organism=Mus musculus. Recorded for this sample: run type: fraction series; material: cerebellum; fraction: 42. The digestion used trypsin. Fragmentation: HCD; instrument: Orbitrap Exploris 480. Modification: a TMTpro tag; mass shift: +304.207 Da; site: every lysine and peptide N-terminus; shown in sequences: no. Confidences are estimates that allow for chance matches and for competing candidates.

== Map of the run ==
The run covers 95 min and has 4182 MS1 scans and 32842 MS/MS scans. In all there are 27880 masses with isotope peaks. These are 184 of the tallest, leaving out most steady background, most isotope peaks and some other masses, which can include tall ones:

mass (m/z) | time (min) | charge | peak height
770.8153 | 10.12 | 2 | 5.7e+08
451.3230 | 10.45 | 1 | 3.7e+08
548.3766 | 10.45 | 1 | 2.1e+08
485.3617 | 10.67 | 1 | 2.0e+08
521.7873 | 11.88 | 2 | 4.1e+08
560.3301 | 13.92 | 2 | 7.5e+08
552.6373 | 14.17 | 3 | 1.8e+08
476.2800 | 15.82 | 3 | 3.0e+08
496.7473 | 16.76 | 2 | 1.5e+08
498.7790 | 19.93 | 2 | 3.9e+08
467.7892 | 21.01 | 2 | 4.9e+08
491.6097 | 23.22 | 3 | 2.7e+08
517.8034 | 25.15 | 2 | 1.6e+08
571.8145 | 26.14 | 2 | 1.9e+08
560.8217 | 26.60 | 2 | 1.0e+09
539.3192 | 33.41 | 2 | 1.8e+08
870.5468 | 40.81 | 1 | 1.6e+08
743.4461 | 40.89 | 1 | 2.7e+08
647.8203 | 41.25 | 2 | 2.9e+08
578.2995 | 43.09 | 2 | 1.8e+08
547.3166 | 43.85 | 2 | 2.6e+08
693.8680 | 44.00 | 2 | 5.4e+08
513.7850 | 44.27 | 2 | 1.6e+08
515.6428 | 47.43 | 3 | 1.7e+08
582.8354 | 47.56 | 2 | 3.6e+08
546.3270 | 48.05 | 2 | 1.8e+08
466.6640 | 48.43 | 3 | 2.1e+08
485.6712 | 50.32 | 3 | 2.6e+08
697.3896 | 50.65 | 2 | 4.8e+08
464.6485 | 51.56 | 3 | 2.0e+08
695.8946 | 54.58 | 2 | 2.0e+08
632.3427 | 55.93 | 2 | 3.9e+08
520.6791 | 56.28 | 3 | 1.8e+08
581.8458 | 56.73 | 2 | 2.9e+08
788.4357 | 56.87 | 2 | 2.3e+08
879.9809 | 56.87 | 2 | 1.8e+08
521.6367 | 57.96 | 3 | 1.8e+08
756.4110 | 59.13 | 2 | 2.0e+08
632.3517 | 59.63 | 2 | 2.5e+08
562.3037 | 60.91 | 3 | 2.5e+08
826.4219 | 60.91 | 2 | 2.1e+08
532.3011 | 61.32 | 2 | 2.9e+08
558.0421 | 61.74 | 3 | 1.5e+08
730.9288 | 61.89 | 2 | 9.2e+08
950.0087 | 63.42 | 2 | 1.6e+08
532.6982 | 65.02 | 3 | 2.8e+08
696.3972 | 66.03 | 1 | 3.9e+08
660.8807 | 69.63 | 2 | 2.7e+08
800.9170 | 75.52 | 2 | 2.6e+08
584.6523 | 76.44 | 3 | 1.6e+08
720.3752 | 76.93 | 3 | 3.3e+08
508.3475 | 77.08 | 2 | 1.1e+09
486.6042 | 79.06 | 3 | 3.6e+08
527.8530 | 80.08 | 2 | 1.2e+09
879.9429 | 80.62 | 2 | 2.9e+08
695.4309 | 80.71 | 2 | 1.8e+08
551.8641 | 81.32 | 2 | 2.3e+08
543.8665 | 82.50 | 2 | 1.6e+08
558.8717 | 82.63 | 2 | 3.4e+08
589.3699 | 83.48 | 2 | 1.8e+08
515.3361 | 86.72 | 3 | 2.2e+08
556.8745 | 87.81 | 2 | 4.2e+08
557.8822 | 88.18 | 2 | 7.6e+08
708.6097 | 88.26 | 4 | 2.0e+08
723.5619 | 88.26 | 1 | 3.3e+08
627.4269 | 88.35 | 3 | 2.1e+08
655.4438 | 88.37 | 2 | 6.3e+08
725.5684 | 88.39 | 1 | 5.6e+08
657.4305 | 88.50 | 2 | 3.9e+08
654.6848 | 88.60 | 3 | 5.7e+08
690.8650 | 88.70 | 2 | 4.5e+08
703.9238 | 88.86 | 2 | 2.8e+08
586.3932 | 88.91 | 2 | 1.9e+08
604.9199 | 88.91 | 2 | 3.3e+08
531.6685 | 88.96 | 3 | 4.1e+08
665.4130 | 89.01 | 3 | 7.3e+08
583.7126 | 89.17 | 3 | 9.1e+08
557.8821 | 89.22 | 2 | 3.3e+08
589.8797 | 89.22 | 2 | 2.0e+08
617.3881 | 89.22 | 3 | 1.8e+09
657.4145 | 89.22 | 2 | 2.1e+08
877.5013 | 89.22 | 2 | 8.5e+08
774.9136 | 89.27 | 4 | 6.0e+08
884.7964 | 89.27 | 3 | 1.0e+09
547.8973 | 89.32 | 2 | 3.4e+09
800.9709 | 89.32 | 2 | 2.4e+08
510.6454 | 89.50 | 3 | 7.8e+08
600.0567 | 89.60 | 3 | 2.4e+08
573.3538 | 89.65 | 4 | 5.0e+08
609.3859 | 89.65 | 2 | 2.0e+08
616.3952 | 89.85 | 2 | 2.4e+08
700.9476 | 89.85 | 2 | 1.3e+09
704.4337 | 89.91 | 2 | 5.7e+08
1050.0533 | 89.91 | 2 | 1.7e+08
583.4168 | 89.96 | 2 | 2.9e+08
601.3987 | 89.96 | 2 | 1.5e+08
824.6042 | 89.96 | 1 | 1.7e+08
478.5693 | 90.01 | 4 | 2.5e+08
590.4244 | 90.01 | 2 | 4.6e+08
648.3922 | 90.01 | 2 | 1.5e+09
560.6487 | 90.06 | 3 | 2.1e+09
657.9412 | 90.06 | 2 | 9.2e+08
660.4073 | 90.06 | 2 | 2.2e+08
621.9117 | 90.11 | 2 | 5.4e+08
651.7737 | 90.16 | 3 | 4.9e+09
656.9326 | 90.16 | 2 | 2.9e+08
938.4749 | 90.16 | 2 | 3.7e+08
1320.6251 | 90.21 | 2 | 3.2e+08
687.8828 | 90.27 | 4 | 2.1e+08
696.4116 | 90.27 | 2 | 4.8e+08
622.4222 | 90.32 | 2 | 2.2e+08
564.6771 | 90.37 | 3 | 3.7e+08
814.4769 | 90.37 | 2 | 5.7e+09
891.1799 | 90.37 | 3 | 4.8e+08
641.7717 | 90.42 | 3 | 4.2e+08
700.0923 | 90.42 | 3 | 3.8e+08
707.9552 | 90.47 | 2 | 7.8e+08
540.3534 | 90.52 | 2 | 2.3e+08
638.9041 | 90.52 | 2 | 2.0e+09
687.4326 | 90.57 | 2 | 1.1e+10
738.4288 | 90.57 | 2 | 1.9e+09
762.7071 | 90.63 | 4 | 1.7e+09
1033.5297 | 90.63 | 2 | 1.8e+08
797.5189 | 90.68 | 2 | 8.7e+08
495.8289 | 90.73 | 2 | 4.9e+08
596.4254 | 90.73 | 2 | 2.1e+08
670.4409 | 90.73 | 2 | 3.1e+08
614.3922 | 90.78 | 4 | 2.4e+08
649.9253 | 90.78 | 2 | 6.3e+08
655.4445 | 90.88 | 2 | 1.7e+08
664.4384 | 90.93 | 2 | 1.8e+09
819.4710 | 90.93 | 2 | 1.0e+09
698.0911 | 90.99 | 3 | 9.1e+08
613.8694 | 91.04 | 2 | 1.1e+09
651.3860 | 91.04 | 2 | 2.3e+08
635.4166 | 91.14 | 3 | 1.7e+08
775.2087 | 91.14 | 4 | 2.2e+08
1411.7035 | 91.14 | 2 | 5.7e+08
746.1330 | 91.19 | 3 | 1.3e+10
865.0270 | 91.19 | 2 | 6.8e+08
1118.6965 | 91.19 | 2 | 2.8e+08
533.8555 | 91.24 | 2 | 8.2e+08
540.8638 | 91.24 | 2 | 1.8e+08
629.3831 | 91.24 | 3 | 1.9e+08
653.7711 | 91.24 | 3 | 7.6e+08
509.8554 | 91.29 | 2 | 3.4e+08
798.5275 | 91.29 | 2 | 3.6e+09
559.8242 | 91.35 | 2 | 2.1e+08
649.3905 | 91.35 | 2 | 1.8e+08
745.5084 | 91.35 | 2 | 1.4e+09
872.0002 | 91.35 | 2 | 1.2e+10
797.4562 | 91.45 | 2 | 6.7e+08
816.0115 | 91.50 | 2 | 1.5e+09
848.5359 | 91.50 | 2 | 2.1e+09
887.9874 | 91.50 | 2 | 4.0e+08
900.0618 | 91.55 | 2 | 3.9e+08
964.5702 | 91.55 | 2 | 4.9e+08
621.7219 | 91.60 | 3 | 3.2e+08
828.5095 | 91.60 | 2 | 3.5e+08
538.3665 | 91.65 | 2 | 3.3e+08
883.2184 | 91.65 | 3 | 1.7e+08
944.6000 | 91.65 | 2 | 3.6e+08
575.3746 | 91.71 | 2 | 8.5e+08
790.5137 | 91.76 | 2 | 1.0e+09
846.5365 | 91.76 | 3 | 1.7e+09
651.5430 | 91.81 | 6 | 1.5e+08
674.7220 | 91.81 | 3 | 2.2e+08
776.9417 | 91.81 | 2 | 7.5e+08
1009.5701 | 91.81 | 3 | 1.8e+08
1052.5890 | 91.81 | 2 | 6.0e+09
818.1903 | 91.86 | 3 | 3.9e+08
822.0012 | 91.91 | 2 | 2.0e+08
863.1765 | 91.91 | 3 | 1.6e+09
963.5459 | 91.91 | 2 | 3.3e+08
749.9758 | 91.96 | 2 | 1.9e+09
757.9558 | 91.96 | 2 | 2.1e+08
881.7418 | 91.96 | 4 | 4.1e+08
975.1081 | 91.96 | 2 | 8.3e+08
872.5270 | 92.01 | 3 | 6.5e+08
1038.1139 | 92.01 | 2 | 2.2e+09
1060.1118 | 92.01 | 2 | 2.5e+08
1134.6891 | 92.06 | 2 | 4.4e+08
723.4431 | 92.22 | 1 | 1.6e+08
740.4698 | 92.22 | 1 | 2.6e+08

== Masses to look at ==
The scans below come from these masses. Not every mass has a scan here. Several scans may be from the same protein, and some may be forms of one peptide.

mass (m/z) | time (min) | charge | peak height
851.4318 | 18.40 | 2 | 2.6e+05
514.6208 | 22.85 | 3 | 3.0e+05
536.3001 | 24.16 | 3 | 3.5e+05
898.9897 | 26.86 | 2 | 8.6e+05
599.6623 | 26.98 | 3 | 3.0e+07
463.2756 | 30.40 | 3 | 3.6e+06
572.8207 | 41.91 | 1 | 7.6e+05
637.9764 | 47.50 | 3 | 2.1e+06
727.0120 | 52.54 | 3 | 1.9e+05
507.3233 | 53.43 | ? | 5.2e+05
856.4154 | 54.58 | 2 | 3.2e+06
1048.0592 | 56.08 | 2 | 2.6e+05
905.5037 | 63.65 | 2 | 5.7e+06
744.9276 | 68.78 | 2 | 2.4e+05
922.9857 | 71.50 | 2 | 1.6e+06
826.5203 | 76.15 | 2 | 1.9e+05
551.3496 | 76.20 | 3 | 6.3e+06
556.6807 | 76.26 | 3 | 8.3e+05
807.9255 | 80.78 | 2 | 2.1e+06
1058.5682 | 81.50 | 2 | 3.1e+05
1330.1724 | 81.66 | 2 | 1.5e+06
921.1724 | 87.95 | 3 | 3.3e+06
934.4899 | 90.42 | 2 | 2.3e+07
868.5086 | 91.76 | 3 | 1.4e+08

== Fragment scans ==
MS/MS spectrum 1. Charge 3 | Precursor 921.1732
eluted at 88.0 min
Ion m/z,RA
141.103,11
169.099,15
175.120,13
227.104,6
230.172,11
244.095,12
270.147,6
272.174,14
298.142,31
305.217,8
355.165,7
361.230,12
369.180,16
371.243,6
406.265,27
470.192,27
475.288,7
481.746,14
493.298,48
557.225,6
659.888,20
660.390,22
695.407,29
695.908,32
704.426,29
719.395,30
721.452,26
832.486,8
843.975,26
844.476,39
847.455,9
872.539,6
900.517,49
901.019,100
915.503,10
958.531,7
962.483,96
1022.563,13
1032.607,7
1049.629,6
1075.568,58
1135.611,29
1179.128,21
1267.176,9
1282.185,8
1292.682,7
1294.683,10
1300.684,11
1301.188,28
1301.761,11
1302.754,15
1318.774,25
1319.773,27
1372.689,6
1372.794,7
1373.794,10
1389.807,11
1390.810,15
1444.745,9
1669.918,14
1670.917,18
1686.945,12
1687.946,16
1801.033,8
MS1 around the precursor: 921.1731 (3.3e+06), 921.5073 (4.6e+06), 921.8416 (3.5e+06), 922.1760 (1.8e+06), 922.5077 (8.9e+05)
What each peak is: 141.103 is int PA-CO | 169.099 is int PA | 175.120 is y1 | 227.104 is int PE | 244.095 is int QD | 270.147 is int APT | 272.174 is y2 | 298.142 is int PAE | 305.217 is cleaved tag | 355.165 is int PEQ | 361.230 is y6 2+ | 369.180 is int PAEA | 371.243 is y3 | 406.265 is b1 | 470.192 is int PEQD | 475.288 is b2-H2O | 493.298 is b2 | 659.888 is y12 2+ | 660.390 is y12 2+ isotope | 695.407 is y13 2+ | 695.908 is y13 2+ isotope | 704.426 is y6-NH3 | 719.395 is b4 | 721.452 is y6 | 832.486 is y7-NH3 | 843.975 is y16 2+ | 844.476 is y16 2+ isotope | 847.455 is b5 | 900.517 is y17 2+ | 901.019 is y17 2+ isotope | 915.503 is precursor-NH3 3+ | 962.483 is b6 | 1032.607 is y9-NH3 | 1049.629 is y9 | 1075.568 is b7 | 1318.774 is y12 | 1319.773 is y12 isotope | 1389.807 is y13 | 1390.810 is y13 isotope | 1669.918 is y16-NH3 | 1670.917 is y16-NH3 isotope | 1686.945 is y16 | 1687.946 is y16 isotope
Candidate: TSPEQDLPAEAPTATVQPPRVPR (0.99)

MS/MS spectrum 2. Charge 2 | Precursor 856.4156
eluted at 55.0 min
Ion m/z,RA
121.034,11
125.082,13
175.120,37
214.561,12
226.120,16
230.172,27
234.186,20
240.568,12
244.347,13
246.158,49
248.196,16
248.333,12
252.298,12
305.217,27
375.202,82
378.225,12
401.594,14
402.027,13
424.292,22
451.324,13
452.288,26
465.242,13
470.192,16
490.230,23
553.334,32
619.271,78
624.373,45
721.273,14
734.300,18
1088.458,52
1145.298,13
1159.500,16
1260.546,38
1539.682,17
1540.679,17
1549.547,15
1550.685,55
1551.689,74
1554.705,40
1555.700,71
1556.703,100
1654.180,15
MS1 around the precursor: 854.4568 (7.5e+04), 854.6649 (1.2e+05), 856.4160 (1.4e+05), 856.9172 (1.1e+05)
What each peak is: 175.120 is y1 | 226.120 is int PQ | 246.158 is y2 | 305.217 is cleaved tag | 375.202 is y3 | 424.292 is a1 | 452.288 is b1 | 470.192 is int PQED | 490.230 is y4 | 553.334 is b2 | 619.271 is y5 | 624.373 is b3 | 734.300 is y6 | 1088.458 is y9 | 1159.500 is y10 | 1260.546 is y11
Candidate: FTAPQEDEDEAR (0.99)

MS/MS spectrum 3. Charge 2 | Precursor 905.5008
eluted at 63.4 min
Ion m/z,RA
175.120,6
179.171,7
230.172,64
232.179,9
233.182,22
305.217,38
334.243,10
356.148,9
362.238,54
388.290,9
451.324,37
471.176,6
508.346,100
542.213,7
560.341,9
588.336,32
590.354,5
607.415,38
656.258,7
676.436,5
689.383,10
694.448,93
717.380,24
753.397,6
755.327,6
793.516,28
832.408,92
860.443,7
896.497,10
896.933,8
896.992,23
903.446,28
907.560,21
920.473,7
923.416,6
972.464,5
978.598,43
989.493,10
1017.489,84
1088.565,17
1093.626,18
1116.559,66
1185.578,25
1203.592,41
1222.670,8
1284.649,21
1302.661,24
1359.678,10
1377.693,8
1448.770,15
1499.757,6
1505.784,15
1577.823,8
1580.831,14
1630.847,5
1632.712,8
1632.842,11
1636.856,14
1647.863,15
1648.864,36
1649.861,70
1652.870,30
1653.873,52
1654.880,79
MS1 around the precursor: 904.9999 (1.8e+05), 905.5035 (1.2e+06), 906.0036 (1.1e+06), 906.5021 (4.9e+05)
What each peak is: 305.217 is cleaved tag | 334.243 is a1 | 356.148 is int PEE | 362.238 is b1 | 451.324 is y1 | 471.176 is int PEED | 508.346 is y2 | 542.213 is int PEEDA | 560.341 is a3 | 588.336 is b3 | 607.415 is y3 | 656.258 is int PEEDAN | 676.436 is y4-H2O | 689.383 is a4 | 694.448 is y4 | 717.380 is b4 | 793.516 is y5 | 832.408 is b5 | 896.497 is precursor-H2O 2+ | 896.992 is precursor-NH3 2+ | 903.446 is b6 | 907.560 is y6 | 978.598 is y7 | 989.493 is a7 | 1017.489 is b7 | 1088.565 is a8 | 1093.626 is y8 | 1116.559 is b8 | 1185.578 is b9-H2O | 1203.592 is b9 | 1222.670 is y9 | 1284.649 is b10-H2O | 1302.661 is b10 | 1359.678 is b11 | 1448.770 is y11
Candidate: GPEEDANVSVGK (0.99)

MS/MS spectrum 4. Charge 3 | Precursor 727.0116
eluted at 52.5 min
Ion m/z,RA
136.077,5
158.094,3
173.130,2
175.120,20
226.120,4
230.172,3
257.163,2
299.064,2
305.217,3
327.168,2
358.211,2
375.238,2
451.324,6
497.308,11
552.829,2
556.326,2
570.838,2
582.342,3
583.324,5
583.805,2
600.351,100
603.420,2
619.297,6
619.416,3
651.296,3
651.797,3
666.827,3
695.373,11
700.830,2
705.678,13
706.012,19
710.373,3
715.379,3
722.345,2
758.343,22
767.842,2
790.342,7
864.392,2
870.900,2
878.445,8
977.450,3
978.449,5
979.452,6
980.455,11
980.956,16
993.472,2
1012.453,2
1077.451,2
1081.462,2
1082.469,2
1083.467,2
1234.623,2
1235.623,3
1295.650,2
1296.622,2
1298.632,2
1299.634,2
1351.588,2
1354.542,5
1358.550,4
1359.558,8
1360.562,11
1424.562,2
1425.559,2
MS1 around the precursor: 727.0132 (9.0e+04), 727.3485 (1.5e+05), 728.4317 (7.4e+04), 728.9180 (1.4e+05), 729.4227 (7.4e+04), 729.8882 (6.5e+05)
What each peak is: 136.077 is Imm-Y | 158.094 is y1-NH3 | 175.120 is y1 | 226.120 is int PQ | 257.163 is y2-NH3 | 305.217 is cleaved tag | 327.168 is int PQT | 358.211 is y3-NH3 | 375.238 is y3 | 582.342 is y5-H2O | 583.324 is y5-NH3 | 600.351 is y5 | 651.296 is b8 2+ | 651.797 is b8 2+ isotope | 705.678 is precursor-CH4SO 3+ | 706.012 is precursor-CH4SO 3+ isotope | 715.379 is y6 | 790.342 is b10 2+ | 864.392 is y14 2+ | 878.445 is y7 | 993.472 is y8 | 1351.588 is y11
Candidate: M[Oxidation]YGRDNEDYDPQTVR (0.99)

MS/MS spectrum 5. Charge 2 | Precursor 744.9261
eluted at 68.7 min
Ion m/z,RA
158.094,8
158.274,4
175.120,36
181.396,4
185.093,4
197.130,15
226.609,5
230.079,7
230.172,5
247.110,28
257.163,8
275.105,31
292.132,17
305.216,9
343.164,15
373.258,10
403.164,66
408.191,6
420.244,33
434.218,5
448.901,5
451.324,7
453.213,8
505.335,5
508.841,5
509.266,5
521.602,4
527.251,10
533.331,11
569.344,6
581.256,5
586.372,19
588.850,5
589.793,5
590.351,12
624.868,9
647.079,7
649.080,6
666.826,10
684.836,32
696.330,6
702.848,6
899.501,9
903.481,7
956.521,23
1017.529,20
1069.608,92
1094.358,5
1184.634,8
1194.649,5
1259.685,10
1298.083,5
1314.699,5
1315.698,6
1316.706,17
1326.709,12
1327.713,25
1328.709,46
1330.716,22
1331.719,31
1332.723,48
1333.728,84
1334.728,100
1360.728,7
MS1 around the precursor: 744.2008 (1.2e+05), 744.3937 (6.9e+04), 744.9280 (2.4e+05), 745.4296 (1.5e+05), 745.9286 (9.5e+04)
What each peak is: 158.094 is y1-NH3 | 175.120 is y1 | 257.163 is y2-NH3 | 305.216 is cleaved tag | 343.164 is int ENV | 373.258 is y3 | 420.244 is b1 | 505.335 is a2 | 527.251 is int PSENV | 533.331 is b2 | 569.344 is y5-NH3 | 586.372 is y5 | 590.351 is b3 | 899.501 is y8 | 903.481 is b6 | 956.521 is y9 | 1017.529 is b7 | 1069.608 is y10
Candidate: DIGPSENVVVR (0.99)

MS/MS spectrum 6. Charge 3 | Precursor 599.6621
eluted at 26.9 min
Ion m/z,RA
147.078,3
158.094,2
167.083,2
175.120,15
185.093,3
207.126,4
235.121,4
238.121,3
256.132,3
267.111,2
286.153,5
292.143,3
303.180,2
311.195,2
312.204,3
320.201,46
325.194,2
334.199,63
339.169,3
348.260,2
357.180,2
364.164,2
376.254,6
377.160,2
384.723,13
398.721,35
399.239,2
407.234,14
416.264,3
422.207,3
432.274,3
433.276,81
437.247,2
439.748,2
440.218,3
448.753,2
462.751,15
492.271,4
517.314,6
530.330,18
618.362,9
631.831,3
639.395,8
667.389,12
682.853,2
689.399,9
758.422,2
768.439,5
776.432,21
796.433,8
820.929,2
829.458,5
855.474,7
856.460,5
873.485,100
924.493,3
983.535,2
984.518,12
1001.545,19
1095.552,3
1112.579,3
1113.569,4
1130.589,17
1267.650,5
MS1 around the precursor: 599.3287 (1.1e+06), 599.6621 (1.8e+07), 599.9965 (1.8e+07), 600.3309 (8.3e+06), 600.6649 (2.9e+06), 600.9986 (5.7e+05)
What each peak is: 158.094 is y1-NH3 | 167.083 is int PS-H2O | 175.120 is y1 | 185.093 is int PS | 207.126 is int PH-CO | 235.121 is int PH | 238.121 is int PSA-H2O | 256.132 is int PSA | 267.111 is int HE | 286.153 is y2-NH3 | 292.143 is int GPH | 303.180 is y2 | 325.194 is b4-H2O 2+ | 334.199 is b4 2+ | 348.260 is a1 | 357.180 is int PSAT | 364.164 is int PHE | 376.254 is b1 | 398.721 is b5 2+ | 399.239 is y3-NH3 | 416.264 is y3 | 433.276 is b2 | 437.247 is y8 2+ | 462.751 is b6 2+ | 492.271 is y9-H2O 2+ | 517.314 is y4 | 530.330 is b3 | 618.362 is y5 | 631.831 is b10-H2O 2+ | 639.395 is a4 | 667.389 is b4 | 682.853 is y12 2+ | 689.399 is y6 | 758.422 is y7-H2O | 768.439 is a5 | 776.432 is y7 | 796.433 is b5 | 855.474 is y8-H2O | 856.460 is y8-NH3 | 873.485 is y8 | 924.493 is b6 | 983.535 is y9-H2O | 984.518 is y9-NH3 | 1001.545 is y9 | 1112.579 is y10-H2O | 1113.569 is y10-NH3 | 1130.589 is y10 | 1267.650 is y11
Candidate: AGPHEQPSATTLQR (0.99)

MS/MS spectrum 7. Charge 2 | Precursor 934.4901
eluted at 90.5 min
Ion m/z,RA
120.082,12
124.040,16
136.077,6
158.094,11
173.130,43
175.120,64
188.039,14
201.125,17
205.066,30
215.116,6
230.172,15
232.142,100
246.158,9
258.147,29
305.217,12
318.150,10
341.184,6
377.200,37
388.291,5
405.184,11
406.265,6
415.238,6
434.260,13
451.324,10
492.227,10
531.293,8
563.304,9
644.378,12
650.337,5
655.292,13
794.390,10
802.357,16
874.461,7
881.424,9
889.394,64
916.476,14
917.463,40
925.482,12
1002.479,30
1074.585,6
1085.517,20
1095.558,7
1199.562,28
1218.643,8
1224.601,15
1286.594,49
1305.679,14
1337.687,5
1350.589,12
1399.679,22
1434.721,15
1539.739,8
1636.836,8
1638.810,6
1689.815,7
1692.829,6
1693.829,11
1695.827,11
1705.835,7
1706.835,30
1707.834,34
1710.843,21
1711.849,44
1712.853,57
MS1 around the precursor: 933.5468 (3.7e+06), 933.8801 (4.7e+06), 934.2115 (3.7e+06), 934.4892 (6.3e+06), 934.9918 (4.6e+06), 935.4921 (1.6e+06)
What each peak is: 158.094 is y1-NH3 | 175.120 is y1 | 215.116 is y2-NH3 | 232.142 is y2 | 305.217 is cleaved tag | 406.265 is a1 | 434.260 is b1 | 531.293 is y5 | 563.304 is b2 | 644.378 is y6 | 650.337 is b3 | 794.390 is b5 | 881.424 is b6 | 925.482 is precursor-H2O 2+ | 1074.585 is y10 | 1095.558 is b8 | 1218.643 is y12 | 1224.601 is b9 | 1305.679 is y13 | 1337.687 is b10 | 1434.721 is y14 | 1636.836 is b13
Candidate: EESGSSLTEILADGR (0.99)

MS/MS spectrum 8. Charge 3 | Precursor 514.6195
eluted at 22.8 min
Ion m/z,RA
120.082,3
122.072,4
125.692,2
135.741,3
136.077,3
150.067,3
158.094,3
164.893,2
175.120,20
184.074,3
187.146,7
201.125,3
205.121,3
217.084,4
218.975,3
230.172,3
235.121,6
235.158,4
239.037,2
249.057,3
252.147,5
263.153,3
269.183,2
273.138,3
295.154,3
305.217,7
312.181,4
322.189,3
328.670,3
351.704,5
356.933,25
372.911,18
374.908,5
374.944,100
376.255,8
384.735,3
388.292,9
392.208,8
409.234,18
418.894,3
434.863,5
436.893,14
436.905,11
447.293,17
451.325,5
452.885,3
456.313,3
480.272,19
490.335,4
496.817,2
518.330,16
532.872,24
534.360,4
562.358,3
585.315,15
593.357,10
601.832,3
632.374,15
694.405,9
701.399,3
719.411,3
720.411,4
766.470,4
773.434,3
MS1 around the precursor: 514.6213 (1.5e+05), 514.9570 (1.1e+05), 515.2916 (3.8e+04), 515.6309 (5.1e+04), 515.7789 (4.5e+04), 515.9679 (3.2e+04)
What each peak is: 158.094 is y1-NH3 | 175.120 is y1 | 205.121 is y3 2+ | 295.154 is y2-NH3 | 305.217 is cleaved tag | 312.181 is y2 | 376.255 is b1 | 392.208 is y3-NH3 | 409.234 is y3 | 447.293 is b2 | 480.272 is y4 | 490.335 is a3 | 518.330 is b3 | 593.357 is y5 | 632.374 is b4 | 694.405 is y6 | 701.399 is b5-H2O | 719.411 is b5
Candidate: AAANSETIAPHR (0.99)

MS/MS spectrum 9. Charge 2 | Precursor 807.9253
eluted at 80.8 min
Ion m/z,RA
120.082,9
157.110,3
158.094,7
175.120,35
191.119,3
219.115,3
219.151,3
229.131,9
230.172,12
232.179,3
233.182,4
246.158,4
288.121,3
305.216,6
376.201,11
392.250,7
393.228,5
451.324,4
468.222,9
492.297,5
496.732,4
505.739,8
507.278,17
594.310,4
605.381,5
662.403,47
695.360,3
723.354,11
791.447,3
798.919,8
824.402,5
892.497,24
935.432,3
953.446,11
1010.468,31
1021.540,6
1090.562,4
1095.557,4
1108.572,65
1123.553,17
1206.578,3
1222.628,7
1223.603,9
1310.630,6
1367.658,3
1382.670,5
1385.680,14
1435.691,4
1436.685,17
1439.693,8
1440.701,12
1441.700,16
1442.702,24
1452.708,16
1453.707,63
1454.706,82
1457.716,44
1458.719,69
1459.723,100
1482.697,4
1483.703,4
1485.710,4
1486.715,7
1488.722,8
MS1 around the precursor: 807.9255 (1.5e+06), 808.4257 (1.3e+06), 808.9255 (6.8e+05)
What each peak is: 120.082 is Imm-F | 157.110 is y1-H2O | 158.094 is y1-NH3 | 175.120 is y1 | 191.119 is int FA-CO | 219.115 is int FA | 229.131 is y2-NH3 | 246.158 is y2 | 288.121 is int TEG | 305.216 is cleaved tag | 376.201 is y3-NH3 | 392.250 is b1 | 393.228 is y3 | 492.297 is y4 | 507.278 is b2 | 594.310 is b3 | 605.381 is y5 | 662.403 is y6 | 695.360 is a4 | 723.354 is b4 | 791.447 is y7 | 798.919 is precursor-H2O 2+ | 824.402 is b5 | 892.497 is y8 | 935.432 is b6-H2O | 953.446 is b6 | 1010.468 is b7 | 1021.540 is y9 | 1090.562 is y10-H2O | 1095.557 is a8 | 1108.572 is y10 | 1123.553 is b8 | 1206.578 is y11-NH3 | 1222.628 is b9 | 1223.603 is y11
Candidate: SDSETEGLVFAR (0.99)

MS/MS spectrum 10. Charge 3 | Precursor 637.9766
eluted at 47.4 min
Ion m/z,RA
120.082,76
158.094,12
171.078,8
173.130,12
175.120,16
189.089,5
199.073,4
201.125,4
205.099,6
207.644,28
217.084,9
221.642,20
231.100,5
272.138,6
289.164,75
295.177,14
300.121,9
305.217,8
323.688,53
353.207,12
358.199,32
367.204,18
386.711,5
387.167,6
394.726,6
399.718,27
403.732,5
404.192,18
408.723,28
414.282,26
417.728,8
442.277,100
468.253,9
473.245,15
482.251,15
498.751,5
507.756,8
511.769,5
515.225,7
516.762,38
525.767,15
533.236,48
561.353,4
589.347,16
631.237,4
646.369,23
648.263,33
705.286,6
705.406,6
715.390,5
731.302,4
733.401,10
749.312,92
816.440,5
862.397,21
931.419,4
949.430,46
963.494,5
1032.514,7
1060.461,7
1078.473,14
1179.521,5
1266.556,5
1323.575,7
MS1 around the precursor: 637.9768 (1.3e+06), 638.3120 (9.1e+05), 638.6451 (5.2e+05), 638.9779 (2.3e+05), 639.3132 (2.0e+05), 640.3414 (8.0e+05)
What each peak is: 120.082 is Imm-F | 158.094 is y1-NH3 | 171.078 is int ST-H2O | 173.130 is int SI-CO | 175.120 is y1 | 189.089 is int ST | 199.073 is int ES-H2O | 201.125 is int SI | 205.099 is int FG | 217.084 is int ES | 221.642 is b1 2+ | 231.100 is int TE | 272.138 is y3-NH3 | 289.164 is y3 | 295.177 is b2 2+ | 305.217 is cleaved tag | 323.688 is b3 2+ | 358.199 is b4-H2O 2+ | 367.204 is b4 2+ | 387.167 is y4-NH3 | 404.192 is y4 | 408.723 is b5-H2O 2+ | 414.282 is a1 | 417.728 is b5 2+ | 442.277 is b1 | 473.245 is b6-H2O 2+ | 482.251 is b6 2+ | 515.225 is y5-H2O | 516.762 is b7-H2O 2+ | 525.767 is b7 2+ | 533.236 is y5 | 561.353 is a2 | 589.347 is b2 | 631.237 is y6-NH3 | 646.369 is b3 | 648.263 is y6 | 705.406 is a4 | 715.390 is b4-H2O | 731.302 is y7-H2O | 733.401 is b4 | 749.312 is y7 | 816.440 is b5-H2O | 862.397 is y8 | 931.419 is y9-H2O | 949.430 is y9 | 963.494 is b6 | 1032.514 is b7-H2O | 1060.461 is y10-H2O | 1078.473 is y10 | 1179.521 is y11 | 1266.556 is y12 | 1323.575 is y13
Candidate: HFGSTESITDEDGGR (0.99)

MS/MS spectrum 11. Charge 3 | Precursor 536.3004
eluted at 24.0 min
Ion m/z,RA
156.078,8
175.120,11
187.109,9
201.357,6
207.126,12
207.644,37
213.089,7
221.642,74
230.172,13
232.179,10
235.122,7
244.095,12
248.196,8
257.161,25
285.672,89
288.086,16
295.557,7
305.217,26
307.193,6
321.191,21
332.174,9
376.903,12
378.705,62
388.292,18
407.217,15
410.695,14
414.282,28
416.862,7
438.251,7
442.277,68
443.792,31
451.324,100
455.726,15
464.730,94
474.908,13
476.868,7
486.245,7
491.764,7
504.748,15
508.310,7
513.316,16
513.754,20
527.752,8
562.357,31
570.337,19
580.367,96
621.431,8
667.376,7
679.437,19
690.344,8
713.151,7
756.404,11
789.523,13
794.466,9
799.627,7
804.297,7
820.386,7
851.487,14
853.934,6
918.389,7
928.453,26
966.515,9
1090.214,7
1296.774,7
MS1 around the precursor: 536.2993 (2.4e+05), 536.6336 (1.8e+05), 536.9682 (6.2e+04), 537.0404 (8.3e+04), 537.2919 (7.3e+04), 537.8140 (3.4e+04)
What each peak is: 221.642 is b1 2+ | 244.095 is int GAD | 257.161 is b2 2+ | 285.672 is b3 2+ | 288.086 is int DGD | 305.217 is cleaved tag | 321.191 is b4 2+ | 378.705 is b5 2+ | 407.217 is b6 2+ | 414.282 is a1 | 442.277 is b1 | 451.324 is y1 | 455.726 is b7-H2O 2+ | 464.730 is b7 2+ | 513.316 is b2 | 562.357 is y2-H2O | 570.337 is b3 | 580.367 is y2 | 679.437 is y3 | 756.404 is b5 | 794.466 is y4 | 851.487 is y5 | 928.453 is b7 | 966.515 is y6
Candidate: HAGADGDVEK (0.99)

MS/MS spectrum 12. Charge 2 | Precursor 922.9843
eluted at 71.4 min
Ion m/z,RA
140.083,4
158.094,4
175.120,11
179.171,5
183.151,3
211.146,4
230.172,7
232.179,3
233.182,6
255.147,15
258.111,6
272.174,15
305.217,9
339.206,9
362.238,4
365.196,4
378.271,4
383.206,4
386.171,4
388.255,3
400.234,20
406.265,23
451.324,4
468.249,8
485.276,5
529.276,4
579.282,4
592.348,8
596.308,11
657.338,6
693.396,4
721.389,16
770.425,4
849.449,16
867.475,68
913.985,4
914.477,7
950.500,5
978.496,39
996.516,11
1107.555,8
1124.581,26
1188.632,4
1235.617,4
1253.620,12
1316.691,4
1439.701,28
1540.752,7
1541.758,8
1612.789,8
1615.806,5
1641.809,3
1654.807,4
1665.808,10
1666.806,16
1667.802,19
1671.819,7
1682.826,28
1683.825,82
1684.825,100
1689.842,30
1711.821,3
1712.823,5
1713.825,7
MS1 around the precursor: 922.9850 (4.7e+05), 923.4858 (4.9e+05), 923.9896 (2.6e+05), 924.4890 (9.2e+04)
What each peak is: 158.094 is y1-NH3 | 175.120 is y1 | 183.151 is int PL-CO | 211.146 is int PL | 255.147 is y2-NH3 | 258.111 is int EQ | 272.174 is y2 | 305.217 is cleaved tag | 339.206 is int PLQ | 378.271 is a1 | 383.206 is y3-NH3 | 386.171 is int QEQ | 400.234 is y3 | 406.265 is b1 | 468.249 is int QEPL | 529.276 is y4 | 592.348 is b2 | 596.308 is int PLQEQ | 657.338 is y5 | 693.396 is a3 | 721.389 is b3 | 770.425 is y6 | 849.449 is b4 | 867.475 is y7 | 913.985 is precursor-H2O 2+ | 914.477 is precursor-NH3 2+ | 950.500 is a5 | 978.496 is b5 | 996.516 is y8 | 1107.555 is y9-NH3 | 1124.581 is y9 | 1188.632 is b7 | 1235.617 is y10-H2O | 1253.620 is y10 | 1316.691 is b8 | 1439.701 is y11
Candidate: TWEQEPLQEQPR (0.99)

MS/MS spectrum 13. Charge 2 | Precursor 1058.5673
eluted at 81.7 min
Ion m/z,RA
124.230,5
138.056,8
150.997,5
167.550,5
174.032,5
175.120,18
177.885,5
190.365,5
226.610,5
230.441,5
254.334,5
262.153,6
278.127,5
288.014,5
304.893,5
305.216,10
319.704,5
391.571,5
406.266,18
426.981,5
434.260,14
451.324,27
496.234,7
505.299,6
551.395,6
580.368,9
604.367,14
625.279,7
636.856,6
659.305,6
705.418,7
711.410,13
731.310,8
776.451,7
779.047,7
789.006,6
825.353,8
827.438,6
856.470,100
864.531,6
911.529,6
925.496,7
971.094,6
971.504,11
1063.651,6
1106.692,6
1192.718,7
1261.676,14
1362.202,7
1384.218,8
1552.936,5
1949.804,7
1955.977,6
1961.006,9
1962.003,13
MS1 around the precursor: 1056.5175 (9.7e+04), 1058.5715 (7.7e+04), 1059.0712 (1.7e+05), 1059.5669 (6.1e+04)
What each peak is: 305.216 is cleaved tag | 406.266 is a1 | 434.260 is b1 | 451.324 is y1 | 505.299 is b2 | 580.368 is y2 | 604.367 is b3 | 705.418 is b4 | 711.410 is y3 | 911.529 is y5
Candidate: EAVTEENQSLMEK (0.99)

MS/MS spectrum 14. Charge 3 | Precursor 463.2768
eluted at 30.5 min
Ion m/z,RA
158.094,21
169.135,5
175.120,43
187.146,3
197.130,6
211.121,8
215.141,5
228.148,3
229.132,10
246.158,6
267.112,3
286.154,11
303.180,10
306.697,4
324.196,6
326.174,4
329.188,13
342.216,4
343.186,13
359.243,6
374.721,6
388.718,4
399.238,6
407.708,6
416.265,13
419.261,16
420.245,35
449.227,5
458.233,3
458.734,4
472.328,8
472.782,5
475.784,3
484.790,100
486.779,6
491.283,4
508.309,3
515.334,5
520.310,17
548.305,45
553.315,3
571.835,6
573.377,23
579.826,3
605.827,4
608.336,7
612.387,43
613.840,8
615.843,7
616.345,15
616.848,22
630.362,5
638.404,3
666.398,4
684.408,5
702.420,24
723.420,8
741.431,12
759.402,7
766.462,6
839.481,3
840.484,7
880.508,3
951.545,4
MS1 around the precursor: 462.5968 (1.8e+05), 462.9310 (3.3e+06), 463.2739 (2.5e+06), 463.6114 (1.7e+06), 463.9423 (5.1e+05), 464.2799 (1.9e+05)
What each peak is: 158.094 is y1-NH3 | 169.135 is int PV-CO | 175.120 is y1 | 197.130 is int PV | 228.148 is y2-H2O | 229.132 is y2-NH3 | 246.158 is y2 | 286.154 is y3-NH3 | 303.180 is y3 | 306.697 is y6 2+ | 324.196 is b3 2+ | 326.174 is int EPV | 388.718 is b4 2+ | 399.238 is y4-NH3 | 416.265 is y4 | 420.245 is b1 | 475.784 is y9-H2O 2+ | 484.790 is y9 2+ | 486.779 is b6 2+ | 491.283 is b2 | 515.334 is y5 | 571.835 is b8 2+ | 612.387 is y6 | 630.362 is b3-NH3 | 723.420 is y7-H2O | 741.431 is y7 | 759.402 is b4-NH3 | 880.508 is y8-NH3 | 951.545 is y9-NH3
Candidate: DAREPVIGAR (0.99)
Probable co-eluting peptide: NEHETLLAR, 3+, precursor 462.93. Ions: 359.243 is y3 | 472.328 is y4 | 548.305 is b2 | 573.377 is y5 | 702.420 is y6 | 839.481 is y7

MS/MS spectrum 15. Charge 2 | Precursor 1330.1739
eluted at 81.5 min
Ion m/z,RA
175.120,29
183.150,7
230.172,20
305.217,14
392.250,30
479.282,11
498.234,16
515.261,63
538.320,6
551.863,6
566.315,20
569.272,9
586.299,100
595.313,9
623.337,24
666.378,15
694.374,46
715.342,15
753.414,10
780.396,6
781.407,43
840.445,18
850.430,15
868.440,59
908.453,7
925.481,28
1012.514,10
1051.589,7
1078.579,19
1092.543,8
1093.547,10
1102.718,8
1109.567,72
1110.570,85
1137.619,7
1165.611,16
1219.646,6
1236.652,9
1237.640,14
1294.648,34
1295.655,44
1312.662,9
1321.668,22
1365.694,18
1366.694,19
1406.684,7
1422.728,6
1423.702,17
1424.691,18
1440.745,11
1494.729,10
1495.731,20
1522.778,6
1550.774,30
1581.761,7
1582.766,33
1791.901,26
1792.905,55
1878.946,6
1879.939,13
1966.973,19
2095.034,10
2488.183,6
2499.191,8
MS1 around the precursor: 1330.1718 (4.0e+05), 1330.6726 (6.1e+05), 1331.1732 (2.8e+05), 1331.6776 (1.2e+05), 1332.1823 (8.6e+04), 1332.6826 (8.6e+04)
What each peak is: 175.120 is y1 | 305.217 is cleaved tag | 392.250 is b1 | 479.282 is b2 | 498.234 is y4-NH3 | 515.261 is y4 | 538.320 is a3 | 566.315 is b3 | 569.272 is y5-NH3 | 586.299 is y5 | 595.313 is int PSPLEA | 623.337 is b4 | 666.378 is a5 | 694.374 is b5 | 715.342 is y6 | 753.414 is a6 | 781.407 is b6 | 840.445 is a7 | 850.430 is b7-H2O | 868.440 is b7 | 908.453 is y8-NH3 | 925.481 is y8 | 1012.514 is y9 | 1078.579 is b9 | 1092.543 is y10-NH3 | 1093.547 is y10-NH3 isotope | 1109.567 is y10 | 1110.570 is y10 isotope | 1137.619 is a10 | 1165.611 is b10 | 1236.652 is b11 | 1294.648 is y12 | 1295.655 is y12 isotope | 1321.668 is precursor-NH3 2+ | 1365.694 is b12 | 1366.694 is b12 isotope | 1423.702 is y13 | 1494.729 is y14 | 1522.778 is a14 | 1550.774 is b14 | 1581.761 is y15 | 1791.901 is y17 | 1792.905 is y17 isotope | 1878.946 is y18 | 1879.939 is y18 isotope
Candidate: SSSGASSPLSAEGQPSPLEAPNER (0.99)

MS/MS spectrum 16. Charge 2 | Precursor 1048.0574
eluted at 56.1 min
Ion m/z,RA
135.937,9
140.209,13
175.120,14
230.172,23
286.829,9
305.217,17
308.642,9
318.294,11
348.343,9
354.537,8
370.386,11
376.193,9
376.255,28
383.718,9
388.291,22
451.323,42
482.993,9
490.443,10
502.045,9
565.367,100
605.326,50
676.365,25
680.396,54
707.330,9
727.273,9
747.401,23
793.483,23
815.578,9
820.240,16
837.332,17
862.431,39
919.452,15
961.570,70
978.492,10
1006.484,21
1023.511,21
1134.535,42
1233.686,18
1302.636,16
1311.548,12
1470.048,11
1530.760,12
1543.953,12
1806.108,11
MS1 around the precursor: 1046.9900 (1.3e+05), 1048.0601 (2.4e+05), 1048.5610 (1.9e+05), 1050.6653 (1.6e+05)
What each peak is: 305.217 is cleaved tag | 376.255 is b1 | 451.323 is y1 | 565.367 is y2 | 605.326 is b4 | 676.365 is b5 | 680.396 is y3 | 747.401 is b6 | 793.483 is y4 | 862.431 is b7 | 919.452 is b8 | 961.570 is y6 | 978.492 is a9 | 1006.484 is b9 | 1134.535 is b10 | 1233.686 is y9 | 1302.636 is b12 | 1530.760 is b14
Candidate: AGGDAADGSQPALDNK (0.99)

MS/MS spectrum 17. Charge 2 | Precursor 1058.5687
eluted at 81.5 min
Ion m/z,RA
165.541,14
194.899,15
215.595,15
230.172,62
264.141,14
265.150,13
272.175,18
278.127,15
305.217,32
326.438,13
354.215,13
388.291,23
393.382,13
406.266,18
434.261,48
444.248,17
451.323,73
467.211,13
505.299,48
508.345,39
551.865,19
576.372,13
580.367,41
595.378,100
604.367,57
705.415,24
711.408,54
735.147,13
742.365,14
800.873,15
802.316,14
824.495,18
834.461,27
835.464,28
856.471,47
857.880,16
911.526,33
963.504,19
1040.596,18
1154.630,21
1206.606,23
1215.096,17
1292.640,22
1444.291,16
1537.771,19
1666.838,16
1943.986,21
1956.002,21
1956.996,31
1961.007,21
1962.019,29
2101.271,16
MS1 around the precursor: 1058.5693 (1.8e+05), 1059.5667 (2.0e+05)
Same precursor as scan 13 and at about the same time. Recurring here: that scan's b1, b2, b3, b4, y1, y2, y3 and y5.
What each peak is: 305.217 is cleaved tag | 406.266 is a1 | 434.261 is b1 | 451.323 is y1 | 505.299 is b2 | 576.372 is a3 | 580.367 is y2 | 604.367 is b3 | 705.415 is b4 | 711.408 is y3 | 824.495 is y4 | 834.461 is b5 | 835.464 is b5 isotope | 911.526 is y5 | 963.504 is b6 | 1292.640 is b9
Candidate: EAVTEENQSLMEK (0.99)

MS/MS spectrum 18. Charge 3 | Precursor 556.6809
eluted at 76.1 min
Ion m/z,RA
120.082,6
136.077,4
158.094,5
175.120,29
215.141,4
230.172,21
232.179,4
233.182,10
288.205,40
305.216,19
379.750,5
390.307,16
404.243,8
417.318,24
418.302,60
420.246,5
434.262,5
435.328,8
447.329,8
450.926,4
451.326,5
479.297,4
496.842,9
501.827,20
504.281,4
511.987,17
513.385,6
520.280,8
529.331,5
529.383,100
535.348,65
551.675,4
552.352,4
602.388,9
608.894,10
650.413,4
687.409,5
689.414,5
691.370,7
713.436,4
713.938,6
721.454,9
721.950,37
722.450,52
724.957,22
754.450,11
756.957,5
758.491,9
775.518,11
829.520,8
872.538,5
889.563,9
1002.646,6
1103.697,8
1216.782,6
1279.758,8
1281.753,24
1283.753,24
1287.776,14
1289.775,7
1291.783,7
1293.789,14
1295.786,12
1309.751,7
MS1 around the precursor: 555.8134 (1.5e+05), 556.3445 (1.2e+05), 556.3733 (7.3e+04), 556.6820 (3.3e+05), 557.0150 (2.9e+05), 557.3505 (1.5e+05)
What each peak is: 158.094 is y1-NH3 | 175.120 is y1 | 305.216 is cleaved tag | 379.750 is y4-NH3 2+ | 501.827 is y6 2+ | 535.348 is precursor-CH4SO 3+ | 552.352 is y7 2+ | 602.388 is b3-CH4SO | 608.894 is y8 2+ | 758.491 is y4-NH3 | 775.518 is y4 | 829.520 is b5-CH4SO | 872.538 is y5-NH3 | 889.563 is y5 | 1002.646 is y6 | 1103.697 is y7 | 1216.782 is y8
Candidate: M[Oxidation]LTINPAKR (0.90)

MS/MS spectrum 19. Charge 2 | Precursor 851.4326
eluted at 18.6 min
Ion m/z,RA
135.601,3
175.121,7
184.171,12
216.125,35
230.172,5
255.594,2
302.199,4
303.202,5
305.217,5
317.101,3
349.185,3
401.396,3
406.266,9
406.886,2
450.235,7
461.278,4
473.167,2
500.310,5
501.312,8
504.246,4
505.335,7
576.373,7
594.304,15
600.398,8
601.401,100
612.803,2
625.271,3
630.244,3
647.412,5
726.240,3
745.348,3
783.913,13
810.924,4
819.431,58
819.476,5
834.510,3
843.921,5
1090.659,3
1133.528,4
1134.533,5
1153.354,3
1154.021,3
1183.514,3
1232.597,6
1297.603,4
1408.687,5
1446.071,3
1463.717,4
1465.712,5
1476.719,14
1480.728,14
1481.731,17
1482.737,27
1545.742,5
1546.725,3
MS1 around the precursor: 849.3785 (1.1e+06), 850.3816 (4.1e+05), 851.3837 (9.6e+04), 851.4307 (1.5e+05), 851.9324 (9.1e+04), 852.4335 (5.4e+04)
What each peak is: 175.121 is y1 | 305.217 is cleaved tag | 349.185 is y3 | 406.266 is b1 | 450.235 is y4 | 505.335 is b2 | 576.373 is b3 | 647.412 is b4 | 819.431 is precursor-CH4SO 2+ | 1133.528 is y11-CH4SO | 1134.533 is y11-CH4SO isotope | 1232.597 is y12-CH4SO
Candidate: TVAATNM[Oxidation]NETSSR (0.90)

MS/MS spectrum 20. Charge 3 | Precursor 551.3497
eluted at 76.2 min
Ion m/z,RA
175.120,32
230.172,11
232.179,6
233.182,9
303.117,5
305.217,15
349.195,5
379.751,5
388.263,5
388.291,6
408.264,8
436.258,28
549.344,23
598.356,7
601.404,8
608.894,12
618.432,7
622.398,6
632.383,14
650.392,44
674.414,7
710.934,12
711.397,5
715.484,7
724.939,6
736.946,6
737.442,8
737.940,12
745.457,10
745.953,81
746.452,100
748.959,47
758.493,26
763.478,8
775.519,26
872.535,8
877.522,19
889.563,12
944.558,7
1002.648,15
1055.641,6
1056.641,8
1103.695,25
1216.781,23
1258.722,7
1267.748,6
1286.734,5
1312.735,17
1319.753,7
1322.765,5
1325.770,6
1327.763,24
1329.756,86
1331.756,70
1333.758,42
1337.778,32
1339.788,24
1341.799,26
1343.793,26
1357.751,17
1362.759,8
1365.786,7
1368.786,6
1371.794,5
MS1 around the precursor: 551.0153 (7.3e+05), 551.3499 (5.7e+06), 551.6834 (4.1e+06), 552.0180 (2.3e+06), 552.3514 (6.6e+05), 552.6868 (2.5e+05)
Relative to scan 18, the neutral mass is about 15.99 Da lighter. Recurring here: scan 18's y1, y4, y5, y6, y7, y8 and y8 2+.
What each peak is: 175.120 is y1 | 305.217 is cleaved tag | 379.751 is y4-NH3 2+ | 388.263 is y4 2+ | 408.264 is a1 | 436.258 is b1 | 549.344 is b2 | 601.404 is int PAK | 608.894 is y8 2+ | 622.398 is a3 | 632.383 is b3-H2O | 650.392 is b3 | 758.493 is y4-NH3 | 763.478 is b4 | 775.519 is y4 | 872.535 is y5-NH3 | 877.522 is b5 | 889.563 is y5 | 1002.648 is y6 | 1103.695 is y7 | 1216.781 is y8
Candidate: MLTINPAKR (0.99)

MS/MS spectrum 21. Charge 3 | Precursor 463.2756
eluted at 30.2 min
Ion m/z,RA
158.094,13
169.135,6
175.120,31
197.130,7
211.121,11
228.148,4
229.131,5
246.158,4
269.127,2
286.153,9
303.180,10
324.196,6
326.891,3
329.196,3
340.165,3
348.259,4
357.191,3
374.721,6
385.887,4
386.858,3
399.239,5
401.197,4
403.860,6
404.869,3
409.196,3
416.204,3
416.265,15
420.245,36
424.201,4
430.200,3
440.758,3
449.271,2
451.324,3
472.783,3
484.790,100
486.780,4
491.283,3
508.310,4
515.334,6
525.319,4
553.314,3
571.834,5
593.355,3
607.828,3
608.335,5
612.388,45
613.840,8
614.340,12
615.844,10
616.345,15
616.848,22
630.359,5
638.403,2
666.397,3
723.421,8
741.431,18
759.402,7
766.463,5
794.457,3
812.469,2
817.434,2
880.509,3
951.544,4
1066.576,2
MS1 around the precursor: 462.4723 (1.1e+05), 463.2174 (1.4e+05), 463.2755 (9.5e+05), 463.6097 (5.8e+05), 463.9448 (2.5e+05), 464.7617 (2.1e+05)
The same precursor as scan 14 and at about the same time. Recurring here: that scan's y1, y2, y3, y4, y5, y6, y7 and y9 2+.
What each peak is: 158.094 is y1-NH3 | 169.135 is int PV-CO | 175.120 is y1 | 197.130 is int PV | 228.148 is y2-H2O | 229.131 is y2-NH3 | 246.158 is y2 | 286.153 is y3-NH3 | 303.180 is y3 | 324.196 is b3 2+ | 357.191 is int ARE | 399.239 is y4-NH3 | 416.265 is y4 | 420.245 is b1 | 440.758 is y8-NH3 2+ | 449.271 is y8 2+ | 484.790 is y9 2+ | 486.780 is b6 2+ | 491.283 is b2 | 515.334 is y5 | 571.834 is b8 2+ | 612.388 is y6 | 630.359 is b3-NH3 | 723.421 is y7-H2O | 741.431 is y7 | 759.402 is b4-NH3 | 880.509 is y8-NH3 | 951.544 is y9-NH3
Candidate: DAREPVIGAR (0.99)

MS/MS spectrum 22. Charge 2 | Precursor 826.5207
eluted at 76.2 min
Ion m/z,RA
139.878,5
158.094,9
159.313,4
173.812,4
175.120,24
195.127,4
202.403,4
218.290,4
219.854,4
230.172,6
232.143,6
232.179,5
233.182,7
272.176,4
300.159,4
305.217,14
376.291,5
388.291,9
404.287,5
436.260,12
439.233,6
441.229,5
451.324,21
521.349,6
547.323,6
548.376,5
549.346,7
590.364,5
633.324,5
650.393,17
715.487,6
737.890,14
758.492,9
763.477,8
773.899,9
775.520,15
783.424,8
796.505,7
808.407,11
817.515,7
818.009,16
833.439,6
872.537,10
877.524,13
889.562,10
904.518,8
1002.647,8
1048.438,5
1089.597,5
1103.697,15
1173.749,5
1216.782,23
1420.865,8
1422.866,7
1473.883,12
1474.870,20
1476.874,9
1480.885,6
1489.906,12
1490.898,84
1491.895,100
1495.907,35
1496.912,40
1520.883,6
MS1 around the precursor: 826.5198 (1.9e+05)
Same neutral mass as scan 20, in a different charge state and at about the same time. Recurring here: that scan's b4, b5, y1, y4, y5, y6, y7 and y8.
What each peak is: 158.094 is y1-NH3 | 175.120 is y1 | 305.217 is cleaved tag | 436.260 is b1 | 521.349 is a2 | 549.346 is b2 | 650.393 is b3 | 758.492 is y4-NH3 | 763.477 is b4 | 775.520 is y4 | 817.515 is precursor-H2O 2+ | 818.009 is precursor-NH3 2+ | 872.537 is y5-NH3 | 877.524 is b5 | 889.562 is y5 | 1002.647 is y6 | 1103.697 is y7 | 1216.782 is y8
Candidate: MLTINPAKR (0.99)

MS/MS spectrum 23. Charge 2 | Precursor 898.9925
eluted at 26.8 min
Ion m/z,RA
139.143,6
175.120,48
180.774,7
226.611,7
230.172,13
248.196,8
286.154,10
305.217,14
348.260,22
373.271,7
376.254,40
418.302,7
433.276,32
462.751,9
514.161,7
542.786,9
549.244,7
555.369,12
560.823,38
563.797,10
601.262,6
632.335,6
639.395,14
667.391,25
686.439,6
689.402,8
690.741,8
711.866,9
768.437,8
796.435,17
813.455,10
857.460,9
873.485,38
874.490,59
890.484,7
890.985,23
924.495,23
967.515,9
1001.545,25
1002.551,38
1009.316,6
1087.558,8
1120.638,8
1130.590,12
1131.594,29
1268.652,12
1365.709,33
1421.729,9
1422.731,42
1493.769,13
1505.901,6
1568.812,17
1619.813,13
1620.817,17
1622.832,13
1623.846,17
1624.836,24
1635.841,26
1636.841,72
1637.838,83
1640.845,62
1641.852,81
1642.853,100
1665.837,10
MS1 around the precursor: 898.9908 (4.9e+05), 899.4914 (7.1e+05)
The same neutral mass as scan 6, in a different charge state and at about the same time. The peaks in common include scan 6's b4, b5, b6, y1, y6, y8, y9 and y10.
What each peak is: 175.120 is y1 | 286.154 is y2-NH3 | 305.217 is cleaved tag | 348.260 is a1 | 376.254 is b1 | 433.276 is b2 | 639.395 is a4 | 667.391 is b4 | 689.402 is y6 | 768.437 is a5 | 796.435 is b5 | 873.485 is y8 | 890.484 is precursor-NH3 2+ | 924.495 is b6 | 1001.545 is y9 | 1130.590 is y10 | 1421.729 is y13
Candidate: AGPHEQPSATTLQR (0.99)

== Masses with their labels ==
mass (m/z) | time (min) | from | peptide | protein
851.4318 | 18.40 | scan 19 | TVAATNM[Oxidation]NETSSR | Kif1a (or a close relative)
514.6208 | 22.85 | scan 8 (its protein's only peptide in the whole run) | AAANSETIAPHR | Gon4l (rests on one peptide)
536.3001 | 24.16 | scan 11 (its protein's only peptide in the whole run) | HAGADGDVEK | Rbbp6 (rests on one peptide)
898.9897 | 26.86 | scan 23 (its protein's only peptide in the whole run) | AGPHEQPSATTLQR | Mtss2 (rests on one peptide)
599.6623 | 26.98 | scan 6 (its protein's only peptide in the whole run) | AGPHEQPSATTLQR | Mtss2 (rests on one peptide)
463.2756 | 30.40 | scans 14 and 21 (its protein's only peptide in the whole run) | DAREPVIGAR | Chid1 (rests on one peptide)
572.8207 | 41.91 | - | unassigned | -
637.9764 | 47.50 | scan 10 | HFGSTESITDEDGGR | Mast1
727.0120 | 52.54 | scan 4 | M[Oxidation]YGRDNEDYDPQTVR | Usp9x
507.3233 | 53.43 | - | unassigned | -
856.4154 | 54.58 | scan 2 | FTAPQEDEDEAR | Mast1
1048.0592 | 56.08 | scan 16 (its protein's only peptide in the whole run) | AGGDAADGSQPALDNK | Clasp2 (rests on one peptide)
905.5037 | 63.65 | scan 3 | GPEEDANVSVGK | Slc6a5
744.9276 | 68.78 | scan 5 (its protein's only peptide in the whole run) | DIGPSENVVVR | Phex (rests on one peptide)
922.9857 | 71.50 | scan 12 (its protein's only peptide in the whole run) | TWEQEPLQEQPR | Lsr (rests on one peptide)
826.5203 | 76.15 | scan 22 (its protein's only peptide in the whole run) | MLTINPAKR | Camk2d (or a close relative) (rests on one peptide)
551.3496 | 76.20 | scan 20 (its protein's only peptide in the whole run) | MLTINPAKR | Camk2d (or a close relative) (rests on one peptide)
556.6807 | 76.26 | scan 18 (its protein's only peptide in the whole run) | M[Oxidation]LTINPAKR | Camk2d (or a close relative) (rests on one peptide)
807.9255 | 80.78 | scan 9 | SDSETEGLVFAR | Epb41l1
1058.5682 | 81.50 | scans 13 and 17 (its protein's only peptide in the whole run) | EAVTEENQSLMEK | Dst (rests on one peptide)
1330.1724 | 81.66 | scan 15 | SSSGASSPLSAEGQPSPLEAPNER | Kif1a
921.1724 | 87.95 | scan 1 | TSPEQDLPAEAPTATVQPPRVPR | Slc6a5
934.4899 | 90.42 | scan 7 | EESGSSLTEILADGR | Epb41l1
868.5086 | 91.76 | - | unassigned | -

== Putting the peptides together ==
- Scans 1 and 3: 2 peptides of Transporter (Slc6a5, B2RXV9). These scans cover residues 33-55 and 129-140 of its 799 residues.
- Scans 2 and 10: 2 peptides of Microtubule-associated serine/threonine-protein kinase 1 (Mast1, Q9R1L5). These scans cover residues 136-150 and 809-820 of its 1570 residues.
- Scans 7 and 9: 2 peptides of Erythrocyte membrane protein band 4.1 like 1 (Epb41l1, E9PV14). These scans cover residues 584-598 and 1325-1336 of its 1556 residues.
- Scans 15 and 19: 2 peptides of Kinesin-like protein KIF1A (Kif1a, P33173). These scans cover residues 204-216 and 1429-1452 of its 1695 residues. 1 of the peptides could also come from a close relative.